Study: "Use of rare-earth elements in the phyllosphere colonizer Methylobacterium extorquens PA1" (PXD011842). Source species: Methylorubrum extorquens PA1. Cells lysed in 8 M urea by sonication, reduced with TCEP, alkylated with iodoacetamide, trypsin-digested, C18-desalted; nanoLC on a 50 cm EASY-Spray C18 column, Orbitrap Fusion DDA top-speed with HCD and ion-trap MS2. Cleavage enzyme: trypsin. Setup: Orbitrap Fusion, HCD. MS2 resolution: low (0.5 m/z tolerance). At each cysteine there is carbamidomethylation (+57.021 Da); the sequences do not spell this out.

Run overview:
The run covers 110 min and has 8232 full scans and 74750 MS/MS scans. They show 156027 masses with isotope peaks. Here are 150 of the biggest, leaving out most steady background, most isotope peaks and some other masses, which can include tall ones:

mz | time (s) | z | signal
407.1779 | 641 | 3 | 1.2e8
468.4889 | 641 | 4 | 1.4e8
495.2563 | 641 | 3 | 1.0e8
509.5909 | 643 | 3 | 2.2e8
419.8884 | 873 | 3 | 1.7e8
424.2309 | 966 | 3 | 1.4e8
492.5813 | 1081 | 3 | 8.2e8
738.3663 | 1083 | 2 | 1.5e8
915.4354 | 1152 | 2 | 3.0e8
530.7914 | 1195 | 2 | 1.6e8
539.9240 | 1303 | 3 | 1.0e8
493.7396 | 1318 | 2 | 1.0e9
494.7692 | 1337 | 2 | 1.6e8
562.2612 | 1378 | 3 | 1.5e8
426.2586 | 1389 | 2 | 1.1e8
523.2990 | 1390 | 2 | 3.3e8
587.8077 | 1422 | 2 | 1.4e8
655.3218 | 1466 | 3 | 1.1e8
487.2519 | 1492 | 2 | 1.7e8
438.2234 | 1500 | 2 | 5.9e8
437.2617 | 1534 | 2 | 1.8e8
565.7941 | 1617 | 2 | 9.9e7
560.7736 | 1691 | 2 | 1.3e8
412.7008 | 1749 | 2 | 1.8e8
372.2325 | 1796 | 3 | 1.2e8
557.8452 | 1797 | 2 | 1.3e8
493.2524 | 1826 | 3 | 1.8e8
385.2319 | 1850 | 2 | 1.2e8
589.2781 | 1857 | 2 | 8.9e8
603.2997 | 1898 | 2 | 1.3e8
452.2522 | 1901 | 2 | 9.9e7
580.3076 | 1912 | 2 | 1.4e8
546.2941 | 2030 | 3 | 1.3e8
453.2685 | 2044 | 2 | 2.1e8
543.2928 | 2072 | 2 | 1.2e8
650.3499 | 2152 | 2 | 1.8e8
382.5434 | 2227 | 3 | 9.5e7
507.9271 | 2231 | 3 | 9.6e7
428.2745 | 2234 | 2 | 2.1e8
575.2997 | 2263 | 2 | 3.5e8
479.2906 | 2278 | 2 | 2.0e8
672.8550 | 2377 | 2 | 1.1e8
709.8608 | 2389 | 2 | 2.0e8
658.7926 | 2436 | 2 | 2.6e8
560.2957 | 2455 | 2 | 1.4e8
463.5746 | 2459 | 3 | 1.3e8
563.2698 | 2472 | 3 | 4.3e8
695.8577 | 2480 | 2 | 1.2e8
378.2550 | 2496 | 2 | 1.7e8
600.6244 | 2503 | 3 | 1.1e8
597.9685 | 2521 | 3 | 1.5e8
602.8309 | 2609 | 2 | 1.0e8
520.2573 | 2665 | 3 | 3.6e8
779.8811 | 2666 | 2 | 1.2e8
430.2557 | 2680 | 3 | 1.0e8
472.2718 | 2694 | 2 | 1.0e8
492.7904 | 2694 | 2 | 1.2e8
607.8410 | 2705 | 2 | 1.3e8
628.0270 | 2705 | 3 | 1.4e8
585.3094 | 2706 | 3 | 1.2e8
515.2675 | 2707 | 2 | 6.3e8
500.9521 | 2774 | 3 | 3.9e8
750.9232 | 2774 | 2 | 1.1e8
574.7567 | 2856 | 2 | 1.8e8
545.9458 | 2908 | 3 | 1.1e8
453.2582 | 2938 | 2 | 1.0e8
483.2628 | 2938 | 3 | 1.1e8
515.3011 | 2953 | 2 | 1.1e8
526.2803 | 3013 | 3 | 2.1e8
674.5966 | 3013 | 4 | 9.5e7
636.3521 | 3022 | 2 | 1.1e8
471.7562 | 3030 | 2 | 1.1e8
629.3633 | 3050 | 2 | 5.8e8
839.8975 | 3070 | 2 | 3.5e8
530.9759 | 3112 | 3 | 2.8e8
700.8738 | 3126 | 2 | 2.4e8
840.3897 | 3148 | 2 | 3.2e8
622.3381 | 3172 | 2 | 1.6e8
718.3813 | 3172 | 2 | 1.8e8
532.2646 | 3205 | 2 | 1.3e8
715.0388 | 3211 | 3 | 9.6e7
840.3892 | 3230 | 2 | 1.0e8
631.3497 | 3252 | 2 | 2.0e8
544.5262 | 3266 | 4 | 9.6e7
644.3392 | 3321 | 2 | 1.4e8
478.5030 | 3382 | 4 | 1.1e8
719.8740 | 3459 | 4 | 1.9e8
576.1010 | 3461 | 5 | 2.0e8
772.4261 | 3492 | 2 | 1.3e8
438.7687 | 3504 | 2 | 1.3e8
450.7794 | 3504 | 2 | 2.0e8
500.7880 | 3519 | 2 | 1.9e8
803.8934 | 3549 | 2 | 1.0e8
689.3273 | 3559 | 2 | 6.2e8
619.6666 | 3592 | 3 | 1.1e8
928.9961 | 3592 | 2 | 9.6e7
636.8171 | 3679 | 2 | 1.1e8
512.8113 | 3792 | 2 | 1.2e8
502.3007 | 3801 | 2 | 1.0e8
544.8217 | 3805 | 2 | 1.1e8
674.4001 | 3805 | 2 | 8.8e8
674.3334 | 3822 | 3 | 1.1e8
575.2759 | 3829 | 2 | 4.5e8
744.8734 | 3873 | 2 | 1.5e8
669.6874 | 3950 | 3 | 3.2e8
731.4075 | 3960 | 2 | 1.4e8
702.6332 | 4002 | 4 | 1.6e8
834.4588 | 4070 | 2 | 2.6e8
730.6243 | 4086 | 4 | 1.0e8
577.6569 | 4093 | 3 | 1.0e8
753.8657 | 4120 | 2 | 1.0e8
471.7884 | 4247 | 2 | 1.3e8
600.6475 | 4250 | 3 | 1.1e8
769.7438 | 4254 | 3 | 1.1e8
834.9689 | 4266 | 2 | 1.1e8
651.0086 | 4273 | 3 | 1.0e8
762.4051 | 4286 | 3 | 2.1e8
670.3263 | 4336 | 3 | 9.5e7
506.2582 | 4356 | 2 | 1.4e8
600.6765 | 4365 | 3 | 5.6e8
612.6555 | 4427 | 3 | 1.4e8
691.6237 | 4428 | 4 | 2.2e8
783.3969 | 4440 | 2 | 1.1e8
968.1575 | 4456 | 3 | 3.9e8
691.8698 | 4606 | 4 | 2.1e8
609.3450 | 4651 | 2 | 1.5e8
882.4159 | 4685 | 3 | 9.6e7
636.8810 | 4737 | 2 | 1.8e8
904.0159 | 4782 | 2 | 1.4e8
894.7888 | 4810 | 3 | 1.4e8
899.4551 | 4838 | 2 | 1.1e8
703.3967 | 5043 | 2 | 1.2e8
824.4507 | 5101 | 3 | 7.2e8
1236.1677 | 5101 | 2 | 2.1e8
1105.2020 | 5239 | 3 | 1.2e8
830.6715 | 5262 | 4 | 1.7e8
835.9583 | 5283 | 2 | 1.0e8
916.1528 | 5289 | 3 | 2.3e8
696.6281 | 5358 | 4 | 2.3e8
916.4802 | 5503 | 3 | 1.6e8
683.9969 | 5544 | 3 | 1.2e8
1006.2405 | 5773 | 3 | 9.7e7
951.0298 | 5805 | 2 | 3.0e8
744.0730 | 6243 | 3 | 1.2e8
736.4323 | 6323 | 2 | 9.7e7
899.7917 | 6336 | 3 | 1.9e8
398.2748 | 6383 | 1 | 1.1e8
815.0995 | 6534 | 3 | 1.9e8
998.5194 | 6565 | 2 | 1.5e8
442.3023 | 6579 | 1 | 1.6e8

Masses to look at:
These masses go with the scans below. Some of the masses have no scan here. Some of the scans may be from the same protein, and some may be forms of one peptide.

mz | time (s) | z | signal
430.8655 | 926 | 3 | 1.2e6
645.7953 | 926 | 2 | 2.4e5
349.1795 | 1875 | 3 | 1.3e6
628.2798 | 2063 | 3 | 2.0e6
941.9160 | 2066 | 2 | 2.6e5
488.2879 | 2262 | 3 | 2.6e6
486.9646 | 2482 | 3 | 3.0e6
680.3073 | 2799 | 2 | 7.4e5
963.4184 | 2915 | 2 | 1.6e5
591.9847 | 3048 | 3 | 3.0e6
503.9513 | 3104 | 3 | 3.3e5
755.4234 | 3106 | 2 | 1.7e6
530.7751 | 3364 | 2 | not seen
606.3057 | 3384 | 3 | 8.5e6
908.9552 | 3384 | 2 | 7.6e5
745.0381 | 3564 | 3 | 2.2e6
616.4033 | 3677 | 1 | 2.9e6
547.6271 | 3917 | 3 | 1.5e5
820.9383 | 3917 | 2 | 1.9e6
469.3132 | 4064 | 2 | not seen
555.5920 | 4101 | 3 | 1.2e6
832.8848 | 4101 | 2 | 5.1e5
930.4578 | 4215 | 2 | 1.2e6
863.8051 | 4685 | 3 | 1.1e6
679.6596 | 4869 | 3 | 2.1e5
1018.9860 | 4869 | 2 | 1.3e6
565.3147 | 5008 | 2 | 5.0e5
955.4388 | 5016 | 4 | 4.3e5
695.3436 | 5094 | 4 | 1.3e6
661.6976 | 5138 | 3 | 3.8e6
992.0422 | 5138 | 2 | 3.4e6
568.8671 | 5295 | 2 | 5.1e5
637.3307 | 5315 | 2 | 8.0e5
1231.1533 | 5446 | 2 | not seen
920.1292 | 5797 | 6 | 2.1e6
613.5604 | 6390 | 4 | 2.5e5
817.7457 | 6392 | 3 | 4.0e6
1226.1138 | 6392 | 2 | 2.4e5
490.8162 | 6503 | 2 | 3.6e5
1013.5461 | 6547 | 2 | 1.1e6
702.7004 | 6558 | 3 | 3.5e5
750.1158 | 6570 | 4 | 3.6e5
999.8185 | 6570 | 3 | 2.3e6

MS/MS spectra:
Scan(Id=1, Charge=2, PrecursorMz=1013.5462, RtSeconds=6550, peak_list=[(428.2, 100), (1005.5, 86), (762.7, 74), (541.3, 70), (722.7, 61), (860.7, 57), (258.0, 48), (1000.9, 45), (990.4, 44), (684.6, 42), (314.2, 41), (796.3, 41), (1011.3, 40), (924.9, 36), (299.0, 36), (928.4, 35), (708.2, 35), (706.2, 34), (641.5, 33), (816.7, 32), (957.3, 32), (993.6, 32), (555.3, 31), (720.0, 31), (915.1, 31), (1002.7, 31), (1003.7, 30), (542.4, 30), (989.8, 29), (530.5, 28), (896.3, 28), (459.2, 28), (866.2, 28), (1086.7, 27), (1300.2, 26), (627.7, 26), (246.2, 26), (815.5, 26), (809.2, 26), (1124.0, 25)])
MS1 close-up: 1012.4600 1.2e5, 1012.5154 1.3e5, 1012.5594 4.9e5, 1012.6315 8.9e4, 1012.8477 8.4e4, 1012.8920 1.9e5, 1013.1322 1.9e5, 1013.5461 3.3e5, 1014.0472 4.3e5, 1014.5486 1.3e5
Rank 1: [Carbamyl]-AALELAEQAGTLGDLAALQK, 40%
Source protein: Co-chaperone YbbN (BK022_18670, A0A1S1P6F6, Methylorubrum extorquens), if the peptide is right
Peaks accounted for:
299.0: b3+
428.2: b4+
459.2: y4+
530.5: y5+
541.3: b5+
542.4: b5+ M+1
708.2: y14++
815.5: y8+
928.4: y9+
1086.7: y11+

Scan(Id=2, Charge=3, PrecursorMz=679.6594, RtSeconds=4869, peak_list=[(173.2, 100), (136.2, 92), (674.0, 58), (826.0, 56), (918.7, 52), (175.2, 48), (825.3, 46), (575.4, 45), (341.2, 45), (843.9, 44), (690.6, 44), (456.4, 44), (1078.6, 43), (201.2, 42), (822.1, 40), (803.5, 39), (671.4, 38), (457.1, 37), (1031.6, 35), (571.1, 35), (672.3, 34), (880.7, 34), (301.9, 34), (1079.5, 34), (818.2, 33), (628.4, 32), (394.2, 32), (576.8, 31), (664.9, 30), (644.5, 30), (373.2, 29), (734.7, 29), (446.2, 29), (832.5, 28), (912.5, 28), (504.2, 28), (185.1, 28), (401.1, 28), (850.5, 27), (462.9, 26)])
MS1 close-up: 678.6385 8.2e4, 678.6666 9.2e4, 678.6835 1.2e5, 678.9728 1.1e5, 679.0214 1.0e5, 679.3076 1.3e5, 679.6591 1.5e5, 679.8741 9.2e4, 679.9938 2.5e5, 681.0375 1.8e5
Rank 1: TVAMALDGTVCDLDDTIAR, 90%
Source protein: Threonine--tRNA ligase (thrS, A0A2N9AS65, Methylorubrum extorquens)
Peaks accounted for:
173.2: a2+
175.2: y1+
201.2: b2+
446.2: a5+
575.4: y5+
674.0: precursor-H2O+++
690.6: y6+
803.5: y7+
818.2: y15++
832.5: a9+
918.7: y8+
1078.6: y9+
1079.5: y9+ M+1

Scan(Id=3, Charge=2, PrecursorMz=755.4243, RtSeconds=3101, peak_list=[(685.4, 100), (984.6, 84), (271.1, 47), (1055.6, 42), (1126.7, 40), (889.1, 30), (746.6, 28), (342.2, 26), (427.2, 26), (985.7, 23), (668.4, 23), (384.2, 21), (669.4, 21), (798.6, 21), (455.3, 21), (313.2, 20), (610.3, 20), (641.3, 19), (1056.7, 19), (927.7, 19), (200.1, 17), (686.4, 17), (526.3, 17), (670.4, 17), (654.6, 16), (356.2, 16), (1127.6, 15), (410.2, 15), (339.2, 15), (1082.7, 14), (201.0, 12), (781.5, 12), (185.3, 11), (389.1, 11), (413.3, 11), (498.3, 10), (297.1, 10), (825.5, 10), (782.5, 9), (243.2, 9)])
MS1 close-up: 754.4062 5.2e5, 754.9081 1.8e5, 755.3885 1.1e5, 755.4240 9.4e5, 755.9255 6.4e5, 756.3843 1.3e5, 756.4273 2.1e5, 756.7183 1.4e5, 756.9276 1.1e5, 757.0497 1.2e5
Rank 1: LAAGAAAGELPAGTAIR, 99%
Source protein: Molybdopterin molybdenumtransferase (KEC54_15935, A0AAX3W9Y3, Methylorubrum extorquens)
Peaks accounted for:
185.3: b2+
313.2: b4+
384.2: b5+
455.3: b6+
498.3: a7+
526.3: b7+
654.6: y15-H2O++
685.4: y7+
686.4: y7+ M+1
746.6: precursor-H2O++
781.5: y8-NH3+
798.6: y8+
825.5: b10+
927.7: y9+
984.6: y10+
985.7: y10+ M+1
1055.6: y11+
1056.7: y11+ M+1
1126.7: y12+
1127.6: y12+ M+1

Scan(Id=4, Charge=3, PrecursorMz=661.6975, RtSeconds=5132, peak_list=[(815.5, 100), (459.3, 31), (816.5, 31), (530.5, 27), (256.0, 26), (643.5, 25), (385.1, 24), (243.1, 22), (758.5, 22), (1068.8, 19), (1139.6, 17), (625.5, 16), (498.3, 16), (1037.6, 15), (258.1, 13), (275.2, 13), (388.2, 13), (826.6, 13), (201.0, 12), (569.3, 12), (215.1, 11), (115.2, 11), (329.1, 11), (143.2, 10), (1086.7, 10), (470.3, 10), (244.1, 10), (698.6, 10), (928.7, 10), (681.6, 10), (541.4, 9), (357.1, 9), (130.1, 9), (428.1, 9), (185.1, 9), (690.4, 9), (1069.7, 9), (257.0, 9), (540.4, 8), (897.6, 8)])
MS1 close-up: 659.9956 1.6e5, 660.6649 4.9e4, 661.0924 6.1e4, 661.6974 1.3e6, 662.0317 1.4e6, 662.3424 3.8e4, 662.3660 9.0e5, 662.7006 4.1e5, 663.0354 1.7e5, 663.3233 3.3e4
Rank 1: AALELAEQAGTLGDLAALQK, 99%
Source protein: Co-chaperone YbbN (BK022_18670, A0A1S1P6F6, Methylorubrum extorquens)
Peaks accounted for:
115.2: a2+
130.1: y1-NH3+
143.2: b2+
275.2: y2+
385.1: b4+
388.2: y3+
459.3: y4+
498.3: b5+
530.5: y5+
541.4: a6+
569.3: b6+
625.5: y6-H2O+
643.5: y6+
758.5: y7+
815.5: y8+
816.5: y8+ M+1
826.6: b8+
897.6: b9+
928.7: y9+
1037.6: b11-H2O+
1086.7: y11+

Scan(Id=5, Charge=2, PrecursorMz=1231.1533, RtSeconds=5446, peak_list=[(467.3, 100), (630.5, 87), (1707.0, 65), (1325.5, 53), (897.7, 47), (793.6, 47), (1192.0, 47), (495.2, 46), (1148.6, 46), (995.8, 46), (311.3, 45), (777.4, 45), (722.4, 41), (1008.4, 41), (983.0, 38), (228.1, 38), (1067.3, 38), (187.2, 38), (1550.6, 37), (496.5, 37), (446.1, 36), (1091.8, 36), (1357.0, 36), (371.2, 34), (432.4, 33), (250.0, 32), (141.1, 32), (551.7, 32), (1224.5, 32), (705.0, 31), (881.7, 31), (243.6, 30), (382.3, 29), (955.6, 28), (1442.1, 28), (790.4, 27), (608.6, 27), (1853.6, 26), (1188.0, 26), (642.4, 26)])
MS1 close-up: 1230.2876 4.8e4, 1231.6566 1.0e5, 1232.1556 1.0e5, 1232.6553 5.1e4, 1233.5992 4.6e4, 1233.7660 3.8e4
Rank 1: APVGGIIFGSGDIEINAGYPTTAIK, 90%
Source protein: Urease subunit beta (ureB, B7KRY3, Methylorubrum extorquens)
Peaks accounted for:
141.1: a2+
382.3: b5+
432.4: y4+
467.3: a6+
495.2: b6+
608.6: b7+
630.5: y6+
793.6: y7+
881.7: b10-H2O+
1148.6: y11+
1707.0: y17+

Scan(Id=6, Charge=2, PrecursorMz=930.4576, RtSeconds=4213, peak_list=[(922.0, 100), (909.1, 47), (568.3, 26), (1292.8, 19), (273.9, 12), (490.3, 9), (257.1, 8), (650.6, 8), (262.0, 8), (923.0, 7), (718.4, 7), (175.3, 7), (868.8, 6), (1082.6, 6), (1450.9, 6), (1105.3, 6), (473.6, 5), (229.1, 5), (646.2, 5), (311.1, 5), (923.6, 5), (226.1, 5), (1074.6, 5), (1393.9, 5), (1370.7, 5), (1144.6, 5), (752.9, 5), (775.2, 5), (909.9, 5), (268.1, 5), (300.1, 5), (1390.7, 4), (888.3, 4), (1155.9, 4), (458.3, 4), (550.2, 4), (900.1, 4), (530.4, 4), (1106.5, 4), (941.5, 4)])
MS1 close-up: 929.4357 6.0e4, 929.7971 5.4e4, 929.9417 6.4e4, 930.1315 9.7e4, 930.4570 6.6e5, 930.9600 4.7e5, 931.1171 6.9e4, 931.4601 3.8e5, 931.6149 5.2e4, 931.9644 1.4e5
Rank 1: unknown

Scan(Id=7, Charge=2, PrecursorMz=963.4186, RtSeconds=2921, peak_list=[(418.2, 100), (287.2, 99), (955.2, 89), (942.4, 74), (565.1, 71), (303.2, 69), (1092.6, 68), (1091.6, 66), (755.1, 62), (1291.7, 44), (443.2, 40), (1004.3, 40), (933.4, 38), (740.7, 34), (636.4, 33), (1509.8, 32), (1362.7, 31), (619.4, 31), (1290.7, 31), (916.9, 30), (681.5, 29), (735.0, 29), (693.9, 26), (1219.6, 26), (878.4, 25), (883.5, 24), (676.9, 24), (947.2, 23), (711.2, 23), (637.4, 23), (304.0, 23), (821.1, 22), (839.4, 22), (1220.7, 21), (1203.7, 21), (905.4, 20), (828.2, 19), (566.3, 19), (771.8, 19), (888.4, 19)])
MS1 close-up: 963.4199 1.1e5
Rank 1: [Carbamyl]-ENMFAAQSAGEEAEDKR, 85%
Source protein: Threonine--tRNA ligase (thrS, A0A2N9AS65, Methylorubrum extorquens)
Peaks accounted for:
287.2: b2+
303.2: y2+
418.2: b3+ or y3+
565.1: b4+
566.3: b4+ M+1
619.4: b5-NH3+
636.4: b5+
681.5: y13++
755.1: y14++
905.4: b8-NH3+
933.4: y8+
1004.3: y9+
1091.6: y10+
1219.6: y11+
1220.7: y11+ M+1
1290.7: y12+

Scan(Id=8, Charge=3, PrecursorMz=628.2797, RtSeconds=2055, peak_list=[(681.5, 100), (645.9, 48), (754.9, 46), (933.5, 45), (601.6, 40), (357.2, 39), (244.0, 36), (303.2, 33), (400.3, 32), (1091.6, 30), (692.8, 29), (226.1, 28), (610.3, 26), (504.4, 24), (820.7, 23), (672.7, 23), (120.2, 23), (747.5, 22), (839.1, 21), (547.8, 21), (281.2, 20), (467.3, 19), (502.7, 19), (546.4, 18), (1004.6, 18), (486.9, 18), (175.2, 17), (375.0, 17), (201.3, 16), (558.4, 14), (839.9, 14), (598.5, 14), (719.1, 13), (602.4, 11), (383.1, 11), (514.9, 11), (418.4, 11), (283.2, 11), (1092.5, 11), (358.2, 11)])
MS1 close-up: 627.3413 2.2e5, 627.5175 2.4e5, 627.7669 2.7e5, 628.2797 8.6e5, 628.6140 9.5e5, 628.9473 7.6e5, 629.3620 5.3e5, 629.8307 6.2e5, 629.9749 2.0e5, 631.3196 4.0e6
Against scan 7, the neutral mass is about 43.01 Da lighter. Recurring here: scan 7's y2+, y8+, y9+, y10+, y13++ and y14++. Moved by the same mass: scan 7's b2+ to 244.0.
Rank 1: ENMFAAQSAGEEAEDKR, 99%
Source protein: Threonine--tRNA ligase (thrS, A0A2N9AS65, Methylorubrum extorquens)
Peaks accounted for:
120.2: F immonium
175.2: y1+
226.1: b2-H2O+
244.0: b2+
303.2: y2+
357.2: b3-H2O+
358.2: b3-H2O+ M+1
400.3: y3-H2O+
418.4: y3+
502.7: y9++
504.4: b10++ or b4-H2O+
546.4: y10++
610.3: y11++
645.9: y12++
681.5: y13++
747.5: y6+
754.9: y14++
820.7: y15++
933.5: y8+
1004.6: y9+
1091.6: y10+
1092.5: y10+ M+1

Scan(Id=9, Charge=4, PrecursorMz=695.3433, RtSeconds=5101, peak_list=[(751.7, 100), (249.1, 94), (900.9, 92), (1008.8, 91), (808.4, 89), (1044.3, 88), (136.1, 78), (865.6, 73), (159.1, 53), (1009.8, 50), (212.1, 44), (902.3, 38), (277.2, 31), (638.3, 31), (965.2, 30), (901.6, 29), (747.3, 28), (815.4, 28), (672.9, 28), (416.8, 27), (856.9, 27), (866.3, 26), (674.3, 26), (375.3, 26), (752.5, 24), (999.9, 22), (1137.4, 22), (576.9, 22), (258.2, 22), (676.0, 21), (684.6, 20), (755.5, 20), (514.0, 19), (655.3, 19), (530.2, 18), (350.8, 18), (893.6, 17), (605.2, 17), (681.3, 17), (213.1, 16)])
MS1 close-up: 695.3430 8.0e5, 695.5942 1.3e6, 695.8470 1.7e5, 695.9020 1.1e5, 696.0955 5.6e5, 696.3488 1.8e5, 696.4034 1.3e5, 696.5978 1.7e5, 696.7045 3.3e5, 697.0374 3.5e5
Rank 1: IYGTAWASQADLDAYLHRLEEAER, 99%
Source protein: Threonine--tRNA ligase (thrS, A0A2N9AS65, Methylorubrum extorquens)
Peaks accounted for:
136.1: Y immonium
159.1: W immonium
249.1: a2+
277.2: b2+
375.3: y3+
576.9: y9++
674.3: b6-H2O+
751.7: y12++
808.4: y13++
865.6: y14++
900.9: y15++
902.3: y7+
965.2: y16++
1008.8: y17++
1044.3: y18++
1137.4: y19++

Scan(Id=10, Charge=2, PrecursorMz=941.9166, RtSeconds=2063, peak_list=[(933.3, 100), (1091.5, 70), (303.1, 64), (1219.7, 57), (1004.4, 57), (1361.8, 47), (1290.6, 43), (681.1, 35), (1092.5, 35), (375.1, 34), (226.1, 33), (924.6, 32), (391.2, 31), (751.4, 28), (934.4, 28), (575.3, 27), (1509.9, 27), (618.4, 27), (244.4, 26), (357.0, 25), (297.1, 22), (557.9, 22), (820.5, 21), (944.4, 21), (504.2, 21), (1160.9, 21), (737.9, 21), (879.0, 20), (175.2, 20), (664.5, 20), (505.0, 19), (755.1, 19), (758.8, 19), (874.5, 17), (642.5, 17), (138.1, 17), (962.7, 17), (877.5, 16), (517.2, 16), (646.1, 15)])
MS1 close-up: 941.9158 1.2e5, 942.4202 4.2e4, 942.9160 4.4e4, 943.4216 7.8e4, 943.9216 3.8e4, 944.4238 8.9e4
The same neutral mass as scan 8, in a different charge state and at about the same time. Recurring here: scan 8's b2+, y1+, y2+, y9+, y10+, y13++, y14++ and y15++.
Rank 1: ENMFAAQSAGEEAEDKR, 99%
Source protein: Threonine--tRNA ligase (thrS, A0A2N9AS65, Methylorubrum extorquens)
Peaks accounted for:
175.2: y1+
226.1: b2-H2O+
244.4: b2+
303.1: y2+
357.0: b3-H2O+
375.1: b3+
504.2: b4-H2O+
575.3: b5-H2O+
618.4: y5+
646.1: y12++ or b6-H2O+
664.5: b6+
681.1: y13++
755.1: y14++
820.5: y15++
877.5: y16++
1004.4: y9+
1091.5: y10+
1092.5: y10+ M+1
1219.7: y11+
1290.6: y12+
1361.8: y13+

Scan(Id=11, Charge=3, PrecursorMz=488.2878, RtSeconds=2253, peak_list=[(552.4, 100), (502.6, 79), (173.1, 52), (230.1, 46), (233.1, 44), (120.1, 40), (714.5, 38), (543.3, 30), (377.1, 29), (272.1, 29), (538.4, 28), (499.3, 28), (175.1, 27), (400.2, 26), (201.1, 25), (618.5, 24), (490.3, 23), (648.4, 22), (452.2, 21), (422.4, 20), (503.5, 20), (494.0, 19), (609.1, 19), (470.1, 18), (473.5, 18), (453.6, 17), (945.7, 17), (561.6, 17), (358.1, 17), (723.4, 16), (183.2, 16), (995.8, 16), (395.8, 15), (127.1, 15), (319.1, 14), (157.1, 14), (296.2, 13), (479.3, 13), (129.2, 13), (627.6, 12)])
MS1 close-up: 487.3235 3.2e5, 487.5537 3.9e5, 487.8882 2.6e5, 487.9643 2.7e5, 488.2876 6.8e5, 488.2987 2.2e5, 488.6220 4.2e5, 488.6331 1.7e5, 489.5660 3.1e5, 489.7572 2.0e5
Rank 1: none found

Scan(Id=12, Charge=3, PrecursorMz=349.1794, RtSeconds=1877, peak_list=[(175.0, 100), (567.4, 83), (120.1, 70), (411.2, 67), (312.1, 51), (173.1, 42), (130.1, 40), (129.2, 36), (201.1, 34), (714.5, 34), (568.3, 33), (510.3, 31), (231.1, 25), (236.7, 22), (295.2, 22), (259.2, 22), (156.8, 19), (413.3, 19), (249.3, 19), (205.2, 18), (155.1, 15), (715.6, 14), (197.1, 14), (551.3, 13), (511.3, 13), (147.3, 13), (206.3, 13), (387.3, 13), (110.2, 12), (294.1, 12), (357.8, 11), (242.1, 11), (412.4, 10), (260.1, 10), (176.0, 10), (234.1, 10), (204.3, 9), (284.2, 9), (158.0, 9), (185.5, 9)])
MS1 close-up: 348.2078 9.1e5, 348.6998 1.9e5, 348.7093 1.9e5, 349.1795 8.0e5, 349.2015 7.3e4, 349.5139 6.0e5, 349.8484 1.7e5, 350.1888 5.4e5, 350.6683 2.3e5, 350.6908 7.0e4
Rank 1: MAEFGVVHR, 99%
Source protein: Threonine--tRNA ligase (thrS, A0A2N9AS65, Methylorubrum extorquens)
Peaks accounted for:
110.2: H immonium
120.1: F immonium
156.8: y2++
175.0: y1+ or a2+
231.1: b4-H2O++
284.2: y5++
295.2: y2-NH3+
312.1: y2+
357.8: y6++
411.2: y3+
412.4: y3+ M+1
413.3: y7-H2O++
510.3: y4+
511.3: y4+ M+1
567.4: y5+
568.3: y5+ M+1
714.5: y6+
715.6: y6+ M+1

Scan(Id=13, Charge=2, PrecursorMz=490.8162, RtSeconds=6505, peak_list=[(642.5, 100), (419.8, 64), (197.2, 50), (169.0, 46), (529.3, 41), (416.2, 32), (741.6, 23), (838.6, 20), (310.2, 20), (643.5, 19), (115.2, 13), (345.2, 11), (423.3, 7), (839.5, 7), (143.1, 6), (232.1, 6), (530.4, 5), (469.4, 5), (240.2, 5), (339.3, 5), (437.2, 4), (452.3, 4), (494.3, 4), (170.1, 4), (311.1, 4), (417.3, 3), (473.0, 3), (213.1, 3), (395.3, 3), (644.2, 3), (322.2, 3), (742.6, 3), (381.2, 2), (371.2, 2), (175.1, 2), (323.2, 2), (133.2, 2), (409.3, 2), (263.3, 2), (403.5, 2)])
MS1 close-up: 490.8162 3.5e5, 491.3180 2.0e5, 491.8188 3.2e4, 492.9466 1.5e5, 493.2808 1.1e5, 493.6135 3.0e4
Rank 1: [Carbamyl]-VPVLLALGR, 90%
Source protein: Threonine--tRNA ligase (thrS, A0A2N9AS65, Methylorubrum extorquens)
Peaks accounted for:
115.2: a1+
143.1: b1+
175.1: y1+
232.1: y2+
240.2: b2+
339.3: b3+
345.2: y3+
416.2: y4+
417.3: y4+ M+1
419.8: y8++
452.3: b4+
529.3: y5+
530.4: y5+ M+1
642.5: y6+
643.5: y6+ M+1
741.6: y7+
742.6: y7+ M+1
838.6: y8+
839.5: y8+ M+1

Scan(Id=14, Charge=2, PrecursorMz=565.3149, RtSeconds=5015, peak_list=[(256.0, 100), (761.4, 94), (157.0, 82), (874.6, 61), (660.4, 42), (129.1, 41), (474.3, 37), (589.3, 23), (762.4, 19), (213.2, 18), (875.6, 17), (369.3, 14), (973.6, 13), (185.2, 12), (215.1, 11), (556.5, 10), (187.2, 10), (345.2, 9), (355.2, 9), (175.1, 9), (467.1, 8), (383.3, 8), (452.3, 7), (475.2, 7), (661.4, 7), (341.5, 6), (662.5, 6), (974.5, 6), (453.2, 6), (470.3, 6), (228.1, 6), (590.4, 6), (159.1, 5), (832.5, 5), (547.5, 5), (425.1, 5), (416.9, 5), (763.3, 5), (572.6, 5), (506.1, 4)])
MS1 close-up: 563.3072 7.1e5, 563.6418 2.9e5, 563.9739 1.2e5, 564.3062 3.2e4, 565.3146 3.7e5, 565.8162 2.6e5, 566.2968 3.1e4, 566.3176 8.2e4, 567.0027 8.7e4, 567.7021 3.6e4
Rank 1: GVVVEATGELR, 99%
Source protein: Plasmid mobilization relaxosome protein MobC (mobC, A0AAX3WRJ5, Methylorubrum extorquens)
Peaks accounted for:
129.1: a2+
157.0: b2+
175.1: y1+
228.1: a3+
256.0: b3+
355.2: b4+
474.3: y4+
475.2: y4+ M+1
556.5: precursor-H2O++
874.6: y8+
875.6: y8+ M+1
973.6: y9+
974.5: y9+ M+1

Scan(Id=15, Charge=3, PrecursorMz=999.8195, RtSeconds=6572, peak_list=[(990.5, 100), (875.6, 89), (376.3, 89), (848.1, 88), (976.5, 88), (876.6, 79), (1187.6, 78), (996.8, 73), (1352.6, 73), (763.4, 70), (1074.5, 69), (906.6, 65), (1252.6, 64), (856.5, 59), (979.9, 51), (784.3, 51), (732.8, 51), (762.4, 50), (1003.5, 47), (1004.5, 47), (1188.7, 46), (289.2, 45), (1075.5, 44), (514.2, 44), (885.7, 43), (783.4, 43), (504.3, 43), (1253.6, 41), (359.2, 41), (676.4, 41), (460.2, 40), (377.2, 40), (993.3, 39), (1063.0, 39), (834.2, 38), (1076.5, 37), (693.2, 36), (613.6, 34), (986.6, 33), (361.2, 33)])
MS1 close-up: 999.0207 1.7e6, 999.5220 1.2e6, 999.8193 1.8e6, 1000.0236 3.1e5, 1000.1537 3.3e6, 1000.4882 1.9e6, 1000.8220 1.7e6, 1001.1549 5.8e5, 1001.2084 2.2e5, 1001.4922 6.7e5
Rank 1: VGSDALWDHAEAVMTQVLAQIEEQSGGR, 90%
Source protein: Threonine--tRNA ligase (thrS, A0A2N9AS65, Methylorubrum extorquens)
Peaks accounted for:
289.2: y3+
359.2: b4+
376.3: y4+
504.3: y5+
676.4: b13++
762.4: y7+
856.5: b16++
875.6: y8+
1003.5: y9+
1074.5: y10+
1075.5: y10+ M+1
1187.6: y11+
1188.7: y11+ M+1
1252.6: b12+
1253.6: b12+ M+1

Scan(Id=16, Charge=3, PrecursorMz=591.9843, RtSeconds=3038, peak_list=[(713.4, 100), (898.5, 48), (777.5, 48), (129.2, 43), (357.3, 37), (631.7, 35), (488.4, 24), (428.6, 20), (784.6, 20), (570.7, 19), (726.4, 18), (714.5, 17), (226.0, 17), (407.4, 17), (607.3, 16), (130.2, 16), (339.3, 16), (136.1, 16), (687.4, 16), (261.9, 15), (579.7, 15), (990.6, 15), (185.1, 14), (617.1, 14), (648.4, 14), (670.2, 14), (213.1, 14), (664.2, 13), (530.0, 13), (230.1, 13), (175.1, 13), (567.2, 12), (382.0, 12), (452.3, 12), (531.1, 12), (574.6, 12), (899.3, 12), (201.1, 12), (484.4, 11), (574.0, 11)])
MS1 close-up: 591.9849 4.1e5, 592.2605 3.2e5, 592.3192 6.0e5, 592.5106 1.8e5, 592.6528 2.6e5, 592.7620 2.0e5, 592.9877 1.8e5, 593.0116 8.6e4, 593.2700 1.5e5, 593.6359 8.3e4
Rank 1: LKGDYAEVNAPQILDK, 99%
Source protein: Threonine--tRNA ligase (thrS, A0A2N9AS65, Methylorubrum extorquens)
Peaks accounted for:
129.2: y1-H2O+
136.1: Y immonium
357.3: y6++ or y3-H2O+
488.4: y4+
648.4: b6+
713.4: y6+
714.5: y6+ M+1
777.5: b7+
784.6: y7+
898.5: y8+
899.3: y8+ M+1
990.6: b9+

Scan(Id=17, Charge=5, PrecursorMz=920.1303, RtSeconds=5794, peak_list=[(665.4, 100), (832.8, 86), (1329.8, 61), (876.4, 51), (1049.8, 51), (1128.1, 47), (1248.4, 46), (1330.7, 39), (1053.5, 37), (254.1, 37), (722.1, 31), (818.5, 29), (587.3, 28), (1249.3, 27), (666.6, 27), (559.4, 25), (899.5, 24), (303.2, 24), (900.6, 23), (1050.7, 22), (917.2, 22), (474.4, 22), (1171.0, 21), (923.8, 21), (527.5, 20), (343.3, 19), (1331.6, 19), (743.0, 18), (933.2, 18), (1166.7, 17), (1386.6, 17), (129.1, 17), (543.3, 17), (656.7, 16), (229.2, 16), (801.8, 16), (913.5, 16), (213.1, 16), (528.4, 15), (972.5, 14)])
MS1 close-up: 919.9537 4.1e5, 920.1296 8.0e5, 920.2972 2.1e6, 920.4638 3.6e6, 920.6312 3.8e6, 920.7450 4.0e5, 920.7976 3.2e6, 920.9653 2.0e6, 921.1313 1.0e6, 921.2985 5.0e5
Rank 1: unassigned

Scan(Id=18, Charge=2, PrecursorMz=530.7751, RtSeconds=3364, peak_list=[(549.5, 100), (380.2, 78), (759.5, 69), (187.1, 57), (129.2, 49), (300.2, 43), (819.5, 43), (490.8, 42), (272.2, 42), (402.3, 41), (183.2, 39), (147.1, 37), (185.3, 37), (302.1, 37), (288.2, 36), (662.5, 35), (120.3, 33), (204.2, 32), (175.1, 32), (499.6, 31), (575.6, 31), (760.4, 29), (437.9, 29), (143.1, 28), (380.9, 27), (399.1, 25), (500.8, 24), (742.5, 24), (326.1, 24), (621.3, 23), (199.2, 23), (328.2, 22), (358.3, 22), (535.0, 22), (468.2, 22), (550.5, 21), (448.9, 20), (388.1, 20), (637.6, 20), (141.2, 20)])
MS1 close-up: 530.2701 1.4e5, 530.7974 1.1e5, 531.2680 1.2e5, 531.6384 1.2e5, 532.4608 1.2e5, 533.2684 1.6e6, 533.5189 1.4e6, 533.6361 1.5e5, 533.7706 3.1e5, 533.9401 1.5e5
Rank 1: ADDPLFAGVR, 99%
Source protein: Co-chaperone YbbN (BK022_18670, A0A1S1P6F6, Methylorubrum extorquens)
Peaks accounted for:
120.3: F immonium
175.1: y1+
187.1: b2+
302.1: b3+
380.2: y7++
399.1: b4+
402.3: y4+
437.9: y8++
549.5: y5+
550.5: y5+ M+1
662.5: y6+
742.5: y7-NH3+
759.5: y7+
760.4: y7+ M+1

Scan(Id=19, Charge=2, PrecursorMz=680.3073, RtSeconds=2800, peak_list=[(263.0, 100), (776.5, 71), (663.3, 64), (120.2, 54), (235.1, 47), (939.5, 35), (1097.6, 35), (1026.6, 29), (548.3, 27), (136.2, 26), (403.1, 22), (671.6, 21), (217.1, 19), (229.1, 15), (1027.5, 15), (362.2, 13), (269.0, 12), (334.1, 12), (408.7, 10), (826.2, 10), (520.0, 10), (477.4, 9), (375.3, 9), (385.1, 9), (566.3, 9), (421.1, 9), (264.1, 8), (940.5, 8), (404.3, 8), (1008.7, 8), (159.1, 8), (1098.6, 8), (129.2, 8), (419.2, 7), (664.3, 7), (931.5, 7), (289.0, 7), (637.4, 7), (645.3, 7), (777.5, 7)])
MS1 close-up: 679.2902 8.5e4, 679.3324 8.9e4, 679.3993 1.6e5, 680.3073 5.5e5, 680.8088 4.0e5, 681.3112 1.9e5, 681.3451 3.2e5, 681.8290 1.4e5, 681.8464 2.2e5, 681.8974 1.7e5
Rank 1: FDASYIDADSQK, 99%
Source protein: Threonine--tRNA ligase (thrS, A0A2N9AS65, Methylorubrum extorquens)
Peaks accounted for:
129.2: y1-H2O+
136.2: Y immonium
235.1: a2+
263.0: b2+
334.1: b3+
362.2: y3+
403.1: b4-H2O+
404.3: b4-H2O+ M+1
421.1: b4+
477.4: y4+
548.3: y5+
566.3: b5-H2O+
645.3: y6-H2O+
663.3: y6+
664.3: y6+ M+1
671.6: precursor-H2O++
776.5: y7+
777.5: y7+ M+1
939.5: y8+
940.5: y8+ M+1
1026.6: y9+
1027.5: y9+ M+1
1097.6: y10+
1098.6: y10+ M+1

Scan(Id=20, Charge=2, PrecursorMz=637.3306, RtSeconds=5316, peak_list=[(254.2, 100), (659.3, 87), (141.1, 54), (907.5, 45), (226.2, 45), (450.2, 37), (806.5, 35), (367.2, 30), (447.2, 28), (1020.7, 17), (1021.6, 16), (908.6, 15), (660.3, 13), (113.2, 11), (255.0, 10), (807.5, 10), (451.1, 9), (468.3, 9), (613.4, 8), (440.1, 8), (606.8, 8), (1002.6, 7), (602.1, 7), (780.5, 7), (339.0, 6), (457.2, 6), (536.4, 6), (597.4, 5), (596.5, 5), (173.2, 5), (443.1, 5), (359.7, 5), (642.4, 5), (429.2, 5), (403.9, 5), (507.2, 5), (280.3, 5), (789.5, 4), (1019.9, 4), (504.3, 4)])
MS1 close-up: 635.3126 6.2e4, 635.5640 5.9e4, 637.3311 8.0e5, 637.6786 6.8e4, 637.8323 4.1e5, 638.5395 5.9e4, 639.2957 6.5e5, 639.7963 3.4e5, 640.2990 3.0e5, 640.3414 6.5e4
Rank 1: [Carbamyl]-PILTFPDGNTR, 85%
Source protein: Threonine--tRNA ligase (thrS, A0A2N9AS65, Methylorubrum extorquens)
Peaks accounted for:
113.2: a1+
141.1: b1+
226.2: a2+
254.2: b2+
367.2: b3+
403.9: y7++
429.2: y4-H2O+
447.2: y4+
450.2: b4-H2O+
451.1: b4-H2O+ M+1
468.3: b4+
597.4: b5-H2O+
642.4: y6-NH3+
659.3: y6+
660.3: y6+ M+1
789.5: y7-NH3+
806.5: y7+
807.5: y7+ M+1
907.5: y8+
908.6: y8+ M+1
1002.6: y9-H2O+
1020.7: y9+

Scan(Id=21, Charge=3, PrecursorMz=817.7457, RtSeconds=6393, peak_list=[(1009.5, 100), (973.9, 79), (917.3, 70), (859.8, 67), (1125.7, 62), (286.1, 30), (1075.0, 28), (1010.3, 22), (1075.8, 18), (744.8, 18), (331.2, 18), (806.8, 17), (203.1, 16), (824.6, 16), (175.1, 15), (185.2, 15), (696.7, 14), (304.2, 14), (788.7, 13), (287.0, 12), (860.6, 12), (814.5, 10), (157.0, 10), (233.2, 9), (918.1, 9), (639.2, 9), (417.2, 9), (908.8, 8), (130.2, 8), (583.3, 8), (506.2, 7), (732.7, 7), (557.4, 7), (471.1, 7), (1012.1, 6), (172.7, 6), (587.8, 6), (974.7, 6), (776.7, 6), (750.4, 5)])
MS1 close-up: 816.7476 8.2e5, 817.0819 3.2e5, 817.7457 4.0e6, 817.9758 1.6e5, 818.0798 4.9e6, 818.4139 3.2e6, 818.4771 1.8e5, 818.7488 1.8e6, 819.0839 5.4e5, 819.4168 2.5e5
Rank 1: TTTMALDAALAAFIEEATSPDRR, 90%
Source protein: Threonine--tRNA ligase (thrS, A0A2N9AS65, Methylorubrum extorquens)
Peaks accounted for:
157.0: y1-H2O+
175.1: y1+
185.2: b2-H2O+
203.1: b2+
286.1: b3-H2O+
304.2: b3+
331.2: y2+
417.2: b4-H2O+
506.2: b5+
557.4: b12-H2O++
696.7: b14++ or y12++
750.4: y21+++
788.7: y14++
859.8: y16++
917.3: y17++
973.9: y18++
1009.5: y19++
1075.0: y20++

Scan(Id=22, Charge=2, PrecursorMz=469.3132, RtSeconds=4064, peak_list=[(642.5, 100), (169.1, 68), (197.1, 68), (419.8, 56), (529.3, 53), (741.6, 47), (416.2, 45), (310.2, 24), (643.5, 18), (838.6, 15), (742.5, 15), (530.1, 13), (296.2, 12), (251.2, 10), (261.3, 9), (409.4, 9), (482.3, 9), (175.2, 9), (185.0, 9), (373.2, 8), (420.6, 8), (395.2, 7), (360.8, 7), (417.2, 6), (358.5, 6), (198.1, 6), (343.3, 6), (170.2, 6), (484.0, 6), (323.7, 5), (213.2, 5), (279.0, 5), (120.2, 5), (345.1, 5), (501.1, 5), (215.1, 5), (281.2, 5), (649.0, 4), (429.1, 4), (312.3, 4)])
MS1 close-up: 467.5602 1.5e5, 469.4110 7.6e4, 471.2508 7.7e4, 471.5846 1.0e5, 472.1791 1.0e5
Relative to scan 13, this peptide measures about 43.01 Da lighter. Recurring here: that scan's y1+, y3+, y4+, y5+, y6+, y7+, y8+ and y8++. Shifted by that mass: scan 13's b2+ to 197.1, b3+ to 296.2, b4+ to 409.4.
Rank 1: VPVLLALGR, 99%
Source protein: Threonine--tRNA ligase (thrS, A0A2N9AS65, Methylorubrum extorquens)
Peaks accounted for:
169.1: a2+
175.2: y1+
197.1: b2+
215.1: y2-NH3+
296.2: b3+
345.1: y3+
409.4: b4+
416.2: y4+
417.2: y4+ M+1
419.8: y8++
529.3: y5+
642.5: y6+
643.5: y6+ M+1
741.6: y7+
742.5: y7+ M+1
838.6: y8+

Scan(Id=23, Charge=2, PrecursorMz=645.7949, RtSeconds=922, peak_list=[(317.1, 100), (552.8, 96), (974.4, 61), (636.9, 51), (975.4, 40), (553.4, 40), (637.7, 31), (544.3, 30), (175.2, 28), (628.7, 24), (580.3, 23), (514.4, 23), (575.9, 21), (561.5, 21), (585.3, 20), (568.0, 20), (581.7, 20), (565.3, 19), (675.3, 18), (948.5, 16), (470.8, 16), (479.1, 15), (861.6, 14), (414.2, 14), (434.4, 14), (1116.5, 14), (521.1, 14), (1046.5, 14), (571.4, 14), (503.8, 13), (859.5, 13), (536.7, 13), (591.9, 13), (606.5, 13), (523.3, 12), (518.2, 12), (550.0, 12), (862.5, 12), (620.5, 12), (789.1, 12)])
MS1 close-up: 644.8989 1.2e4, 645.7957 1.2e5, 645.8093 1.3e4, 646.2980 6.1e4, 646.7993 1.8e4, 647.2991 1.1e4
Rank 1: ADRSWNEDAAR, 99%
Source protein: Co-chaperone YbbN (BK022_18670, A0A1S1P6F6, Methylorubrum extorquens)
Peaks accounted for:
175.2: y1+
317.1: y3+
414.2: y4-H2O+
523.3: b9++
552.8: y9++
636.9: precursor-H2O++
675.3: y6+
859.5: b7+
948.5: y8+
974.4: b8+
975.4: b8+ M+1
1116.5: b10+

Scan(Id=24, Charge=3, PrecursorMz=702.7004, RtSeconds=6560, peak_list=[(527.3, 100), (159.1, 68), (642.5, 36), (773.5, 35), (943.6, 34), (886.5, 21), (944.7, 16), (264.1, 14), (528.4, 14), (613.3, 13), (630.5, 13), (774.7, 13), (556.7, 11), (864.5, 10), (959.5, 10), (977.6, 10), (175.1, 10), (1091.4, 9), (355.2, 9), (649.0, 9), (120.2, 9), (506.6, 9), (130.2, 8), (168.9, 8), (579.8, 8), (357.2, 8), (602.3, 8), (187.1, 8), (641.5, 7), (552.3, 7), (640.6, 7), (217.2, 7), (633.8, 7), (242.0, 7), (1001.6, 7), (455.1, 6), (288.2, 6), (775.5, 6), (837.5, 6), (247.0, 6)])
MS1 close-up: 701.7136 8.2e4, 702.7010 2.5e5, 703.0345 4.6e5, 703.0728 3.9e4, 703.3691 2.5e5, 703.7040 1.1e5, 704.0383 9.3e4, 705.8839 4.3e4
Rank 1: QLLQFFEAWGLMDPAAIR, 99%
Source protein: Co-chaperone YbbN (BK022_18670, A0A1S1P6F6, Methylorubrum extorquens)
Peaks accounted for:
120.2: F immonium
159.1: W immonium
175.1: y1+
264.1: y5++
288.2: y2+
355.2: b3+
527.3: y5+
528.4: y5+ M+1
613.3: b5-NH3+
630.5: b5+
642.5: y6+
773.5: y7+
774.7: y7+ M+1
886.5: y8+
943.6: y9+
944.7: y9+ M+1
959.5: b8-H2O+
977.6: b8+

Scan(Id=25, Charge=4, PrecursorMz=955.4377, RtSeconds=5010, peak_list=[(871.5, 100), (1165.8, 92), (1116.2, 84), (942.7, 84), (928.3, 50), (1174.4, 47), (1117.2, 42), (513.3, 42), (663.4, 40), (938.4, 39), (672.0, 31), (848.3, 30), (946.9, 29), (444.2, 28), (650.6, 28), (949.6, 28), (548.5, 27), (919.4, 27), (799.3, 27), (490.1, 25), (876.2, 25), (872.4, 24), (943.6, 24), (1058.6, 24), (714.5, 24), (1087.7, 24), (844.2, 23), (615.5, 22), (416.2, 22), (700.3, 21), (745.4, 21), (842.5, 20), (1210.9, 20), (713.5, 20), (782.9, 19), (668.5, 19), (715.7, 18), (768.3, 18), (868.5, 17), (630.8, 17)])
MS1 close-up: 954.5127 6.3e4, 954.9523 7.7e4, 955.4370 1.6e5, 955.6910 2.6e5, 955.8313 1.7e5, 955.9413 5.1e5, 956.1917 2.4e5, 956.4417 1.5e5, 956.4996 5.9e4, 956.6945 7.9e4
Rank 1: DAIGRDWQCGTTQVDFNLPERFDASYIDADSQK, 90%
Source protein: Threonine--tRNA ligase (thrS, A0A2N9AS65, Methylorubrum extorquens)
Peaks accounted for:
513.3: b5+
548.5: y5+
630.8: b11++
663.4: y6+
745.4: b13++
871.5: y15++
928.3: y16++
942.7: b8+
943.6: b8+ M+1
1058.6: y18++
1116.2: y19++
1165.8: y20++

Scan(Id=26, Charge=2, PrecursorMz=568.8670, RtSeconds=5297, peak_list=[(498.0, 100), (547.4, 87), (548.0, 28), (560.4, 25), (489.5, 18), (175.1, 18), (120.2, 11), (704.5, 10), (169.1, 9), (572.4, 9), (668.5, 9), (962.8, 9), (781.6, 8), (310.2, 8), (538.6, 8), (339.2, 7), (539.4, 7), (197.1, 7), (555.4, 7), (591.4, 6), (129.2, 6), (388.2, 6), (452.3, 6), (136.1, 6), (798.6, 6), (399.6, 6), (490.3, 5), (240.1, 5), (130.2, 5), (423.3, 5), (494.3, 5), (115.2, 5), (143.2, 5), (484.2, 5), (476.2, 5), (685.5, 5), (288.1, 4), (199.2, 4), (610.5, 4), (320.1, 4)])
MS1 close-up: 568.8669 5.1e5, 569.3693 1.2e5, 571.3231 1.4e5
Against scan 13, the neutral mass is about 156.10 Da heavier. Recurring here: scan 13's b1+, b2+, b3+, b4+ and y1+. Shifted by that mass, divided by the ion's charge: that scan's y2+ to 388.2 (y3+ here), y4+ to 572.4 (y5+ here), y5+ to 685.5 (y6+ here), y6+ to 798.6 (y7+ here), y8++ to 498.0 (y9++ here).
Rank 1: [Carbamyl]-VPVLLALGRR, 90%
Source protein: Threonine--tRNA ligase (thrS, A0A2N9AS65, Methylorubrum extorquens)
Peaks accounted for:
115.2: a1+
143.2: b1+
175.1: y1+
240.1: b2+
339.2: b3+
388.2: y3+
452.3: b4+
484.2: y4-NH3+
498.0: y9++
547.4: b5-H2O+
555.4: y5-NH3+
572.4: y5+
668.5: y6-NH3+
685.5: y6+
781.6: y7-NH3+
798.6: y7+
962.8: b9+

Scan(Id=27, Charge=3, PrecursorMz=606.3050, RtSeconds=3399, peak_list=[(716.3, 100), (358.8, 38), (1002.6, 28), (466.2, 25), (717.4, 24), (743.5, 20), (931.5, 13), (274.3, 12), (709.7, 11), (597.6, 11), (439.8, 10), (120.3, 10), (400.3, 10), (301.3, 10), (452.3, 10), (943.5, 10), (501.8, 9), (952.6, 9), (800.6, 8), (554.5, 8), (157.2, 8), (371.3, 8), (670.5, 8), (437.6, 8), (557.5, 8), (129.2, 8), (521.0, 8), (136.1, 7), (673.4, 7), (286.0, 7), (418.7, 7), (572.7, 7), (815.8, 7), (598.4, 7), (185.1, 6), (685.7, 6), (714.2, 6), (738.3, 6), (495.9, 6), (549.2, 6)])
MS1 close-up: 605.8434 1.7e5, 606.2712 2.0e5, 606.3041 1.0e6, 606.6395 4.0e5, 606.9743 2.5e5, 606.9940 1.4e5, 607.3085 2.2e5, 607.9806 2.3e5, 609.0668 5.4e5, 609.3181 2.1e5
Rank 1: GRPVDAFMGAVPESEVR, 90%
Source protein: Co-chaperone YbbN (BK022_18670, A0A1S1P6F6, Methylorubrum extorquens)
Peaks accounted for:
120.3: F immonium
157.2: y1-H2O+
274.3: y2+
358.8: y6++
437.6: b8++
466.2: b9++
501.8: b10++
716.3: y6+
717.4: y6+ M+1
743.5: b7+
931.5: b9+
943.5: y9+
1002.6: b10+

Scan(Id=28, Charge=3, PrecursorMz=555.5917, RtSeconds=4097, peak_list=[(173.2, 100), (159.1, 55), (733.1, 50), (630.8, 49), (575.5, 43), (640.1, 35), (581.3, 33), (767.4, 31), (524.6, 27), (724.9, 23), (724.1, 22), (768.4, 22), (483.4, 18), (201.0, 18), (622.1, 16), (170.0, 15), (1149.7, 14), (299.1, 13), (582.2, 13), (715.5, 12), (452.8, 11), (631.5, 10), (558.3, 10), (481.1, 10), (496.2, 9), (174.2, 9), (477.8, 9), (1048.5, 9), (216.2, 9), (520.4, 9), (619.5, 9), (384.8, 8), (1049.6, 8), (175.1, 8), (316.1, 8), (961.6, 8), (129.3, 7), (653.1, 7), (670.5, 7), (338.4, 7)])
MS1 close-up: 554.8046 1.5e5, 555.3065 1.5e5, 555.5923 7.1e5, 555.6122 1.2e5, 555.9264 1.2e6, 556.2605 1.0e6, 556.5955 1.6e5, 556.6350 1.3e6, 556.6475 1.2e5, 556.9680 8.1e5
Rank 1: SLWETSGHWGWYR, 99%
Source protein: Threonine--tRNA ligase (thrS, A0A2N9AS65, Methylorubrum extorquens)
Peaks accounted for:
159.1: W immonium
173.2: a2+
201.0: b2+
338.4: y2+
452.8: y6++
481.1: y7++
524.6: y8++ or y3+
575.5: y9++
581.3: y4+
582.2: y4+ M+1
630.8: y10-H2O++
640.1: y10++
733.1: y11++
767.4: y5+
961.6: y7+
1048.5: y8+
1149.7: y9+

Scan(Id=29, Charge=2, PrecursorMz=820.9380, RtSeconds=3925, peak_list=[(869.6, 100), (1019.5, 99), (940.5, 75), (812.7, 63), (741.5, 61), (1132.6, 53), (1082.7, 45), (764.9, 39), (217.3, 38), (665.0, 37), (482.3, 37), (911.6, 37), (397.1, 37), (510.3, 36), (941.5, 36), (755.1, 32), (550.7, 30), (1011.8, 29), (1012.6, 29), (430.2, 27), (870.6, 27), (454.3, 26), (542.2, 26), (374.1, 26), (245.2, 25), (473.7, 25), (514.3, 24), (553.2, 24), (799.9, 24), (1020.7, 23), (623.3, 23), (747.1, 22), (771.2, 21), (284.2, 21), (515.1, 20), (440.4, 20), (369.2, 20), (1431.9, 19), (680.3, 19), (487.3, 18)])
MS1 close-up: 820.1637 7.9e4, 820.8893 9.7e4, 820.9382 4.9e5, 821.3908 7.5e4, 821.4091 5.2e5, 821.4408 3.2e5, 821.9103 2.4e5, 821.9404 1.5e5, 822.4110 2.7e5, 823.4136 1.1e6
Rank 1: MLEANAAAGAPVDGLIK, 99%
Source protein: Co-chaperone YbbN (BK022_18670, A0A1S1P6F6, Methylorubrum extorquens)
Peaks accounted for:
217.3: a2+
245.2: b2+
374.1: b3+
430.2: y4+
542.2: b5-NH3+
741.5: y7+
869.6: y9+
870.6: y9+ M+1
940.5: y10+
941.5: y10+ M+1
1011.8: y11+
1082.7: y12+

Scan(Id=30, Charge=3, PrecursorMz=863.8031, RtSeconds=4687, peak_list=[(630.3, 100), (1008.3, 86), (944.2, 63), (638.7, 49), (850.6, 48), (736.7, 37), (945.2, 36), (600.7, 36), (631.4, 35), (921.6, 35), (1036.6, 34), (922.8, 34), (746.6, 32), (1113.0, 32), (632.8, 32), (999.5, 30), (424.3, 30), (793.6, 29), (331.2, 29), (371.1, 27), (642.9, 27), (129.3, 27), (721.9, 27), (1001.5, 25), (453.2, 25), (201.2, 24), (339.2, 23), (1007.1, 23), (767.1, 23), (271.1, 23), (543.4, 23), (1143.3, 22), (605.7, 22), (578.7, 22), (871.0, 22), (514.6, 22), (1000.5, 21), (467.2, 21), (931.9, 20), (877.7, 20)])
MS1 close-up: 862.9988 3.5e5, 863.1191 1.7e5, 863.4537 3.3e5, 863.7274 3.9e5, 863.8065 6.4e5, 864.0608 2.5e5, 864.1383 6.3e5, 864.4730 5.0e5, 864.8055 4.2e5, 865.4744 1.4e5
Compared with scan 5, this peptide measures about 128.10 Da heavier. The peaks in common include scan 5's y6+ and y7+. Moved by the same mass: scan 5's b7+ to 736.7 (b8+ here).
Rank 1: KAPVGGIIFGSGDIEINAGYPTTAIK, 90%
Source protein: Urease subunit beta (ureB, B7KRY3, Methylorubrum extorquens)
Peaks accounted for:
129.3: y1-H2O+
331.2: y3+
453.2: b5+
514.6: b11++
600.7: b13++
630.3: y6+
631.4: y6+ M+1
736.7: b8+
793.6: y7+
850.6: y8+
871.0: b18++
921.6: y9+

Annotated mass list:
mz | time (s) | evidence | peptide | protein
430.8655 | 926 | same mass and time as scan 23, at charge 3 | ADRSWNEDAAR | Co-chaperone YbbN (A0A1S1P6F6)
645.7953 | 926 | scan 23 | ADRSWNEDAAR | Co-chaperone YbbN (A0A1S1P6F6)
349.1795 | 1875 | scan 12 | MAEFGVVHR | thrS
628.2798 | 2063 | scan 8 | ENMFAAQSAGEEAEDKR | thrS
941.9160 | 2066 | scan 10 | ENMFAAQSAGEEAEDKR | thrS
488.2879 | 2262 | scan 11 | unknown | -
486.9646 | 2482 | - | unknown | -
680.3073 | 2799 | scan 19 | FDASYIDADSQK | thrS
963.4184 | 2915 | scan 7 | [Carbamyl]-ENMFAAQSAGEEAEDKR | thrS
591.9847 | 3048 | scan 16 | LKGDYAEVNAPQILDK | thrS
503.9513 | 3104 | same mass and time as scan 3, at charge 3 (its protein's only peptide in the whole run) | LAAGAAAGELPAGTAIR | Molybdopterin molybdenumtransferase (A0AAX3W9Y3) (rests on one peptide)
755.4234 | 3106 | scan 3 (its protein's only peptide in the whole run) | LAAGAAAGELPAGTAIR | Molybdopterin molybdenumtransferase (A0AAX3W9Y3) (rests on one peptide)
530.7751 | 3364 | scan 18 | ADDPLFAGVR | Co-chaperone YbbN (A0A1S1P6F6)
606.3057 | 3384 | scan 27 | GRPVDAFMGAVPESEVR | Co-chaperone YbbN (A0A1S1P6F6)
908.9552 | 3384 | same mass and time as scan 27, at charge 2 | GRPVDAFMGAVPESEVR | Co-chaperone YbbN (A0A1S1P6F6)
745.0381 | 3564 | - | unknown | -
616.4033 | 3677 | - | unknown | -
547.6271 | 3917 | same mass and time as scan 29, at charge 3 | MLEANAAAGAPVDGLIK | Co-chaperone YbbN (A0A1S1P6F6)
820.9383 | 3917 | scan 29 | MLEANAAAGAPVDGLIK | Co-chaperone YbbN (A0A1S1P6F6)
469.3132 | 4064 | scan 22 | VPVLLALGR | thrS
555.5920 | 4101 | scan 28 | SLWETSGHWGWYR | thrS
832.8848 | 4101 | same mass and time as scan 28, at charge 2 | SLWETSGHWGWYR | thrS
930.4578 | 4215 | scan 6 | unknown | -
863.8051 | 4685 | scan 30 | KAPVGGIIFGSGDIEINAGYPTTAIK | ureB
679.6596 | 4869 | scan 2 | TVAMALDGTVCDLDDTIAR | thrS
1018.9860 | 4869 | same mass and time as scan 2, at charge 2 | TVAMALDGTVCDLDDTIAR | thrS
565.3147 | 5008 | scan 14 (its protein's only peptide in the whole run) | GVVVEATGELR | mobC (rests on one peptide)
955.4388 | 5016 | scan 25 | DAIGRDWQCGTTQVDFNLPERFDASYIDADSQK | thrS
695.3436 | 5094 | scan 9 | IYGTAWASQADLDAYLHRLEEAER | thrS
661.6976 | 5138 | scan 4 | AALELAEQAGTLGDLAALQK | Co-chaperone YbbN (A0A1S1P6F6)
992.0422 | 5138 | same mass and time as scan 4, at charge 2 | AALELAEQAGTLGDLAALQK | Co-chaperone YbbN (A0A1S1P6F6)
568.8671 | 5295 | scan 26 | [Carbamyl]-VPVLLALGRR | thrS
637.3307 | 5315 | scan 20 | [Carbamyl]-PILTFPDGNTR | thrS
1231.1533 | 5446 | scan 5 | APVGGIIFGSGDIEINAGYPTTAIK | ureB
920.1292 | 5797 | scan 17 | unknown | -
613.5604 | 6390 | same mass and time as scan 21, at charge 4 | TTTMALDAALAAFIEEATSPDRR | thrS
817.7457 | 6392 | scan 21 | TTTMALDAALAAFIEEATSPDRR | thrS
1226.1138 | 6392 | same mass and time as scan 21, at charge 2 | TTTMALDAALAAFIEEATSPDRR | thrS
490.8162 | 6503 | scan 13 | [Carbamyl]-VPVLLALGR | thrS
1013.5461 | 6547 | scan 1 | [Carbamyl]-AALELAEQAGTLGDLAALQK (only a guess) | Co-chaperone YbbN (A0A1S1P6F6), if the peptide is right
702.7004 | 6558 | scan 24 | QLLQFFEAWGLMDPAAIR | Co-chaperone YbbN (A0A1S1P6F6)
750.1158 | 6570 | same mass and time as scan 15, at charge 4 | VGSDALWDHAEAVMTQVLAQIEEQSGGR | thrS
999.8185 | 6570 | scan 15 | VGSDALWDHAEAVMTQVLAQIEEQSGGR | thrS

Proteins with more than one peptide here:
- Scans 2, 7, 8, 9, 10, 12, 13, 15, 16, 19, 20, 21, 22, 25, 26 and 28: 13 peptides of Threonine--tRNA ligase (thrS, A0A2N9AS65, Methylorubrum extorquens). These scans cover residues 2-12, 35-53, 218-241, 285-330, 360-368, 433-460, 483-515, 601-610 and 627-649 of its 675 residues.
- Scans 4, 18, 23, 24, 27 and 29: 6 peptides of Co-chaperone YbbN (BK022_18670, A0A1S1P6F6, Methylorubrum extorquens). These scans cover residues 1-17, 102-118, 195-224, 262-272 and 274-291 of its 302 residues. Scan 1 may belong here too.
- Scans 5 and 30: 2 peptides of Urease subunit beta (ureB, B7KRY3, Methylorubrum extorquens). These scans cover residues 7-32 of its 136 residues.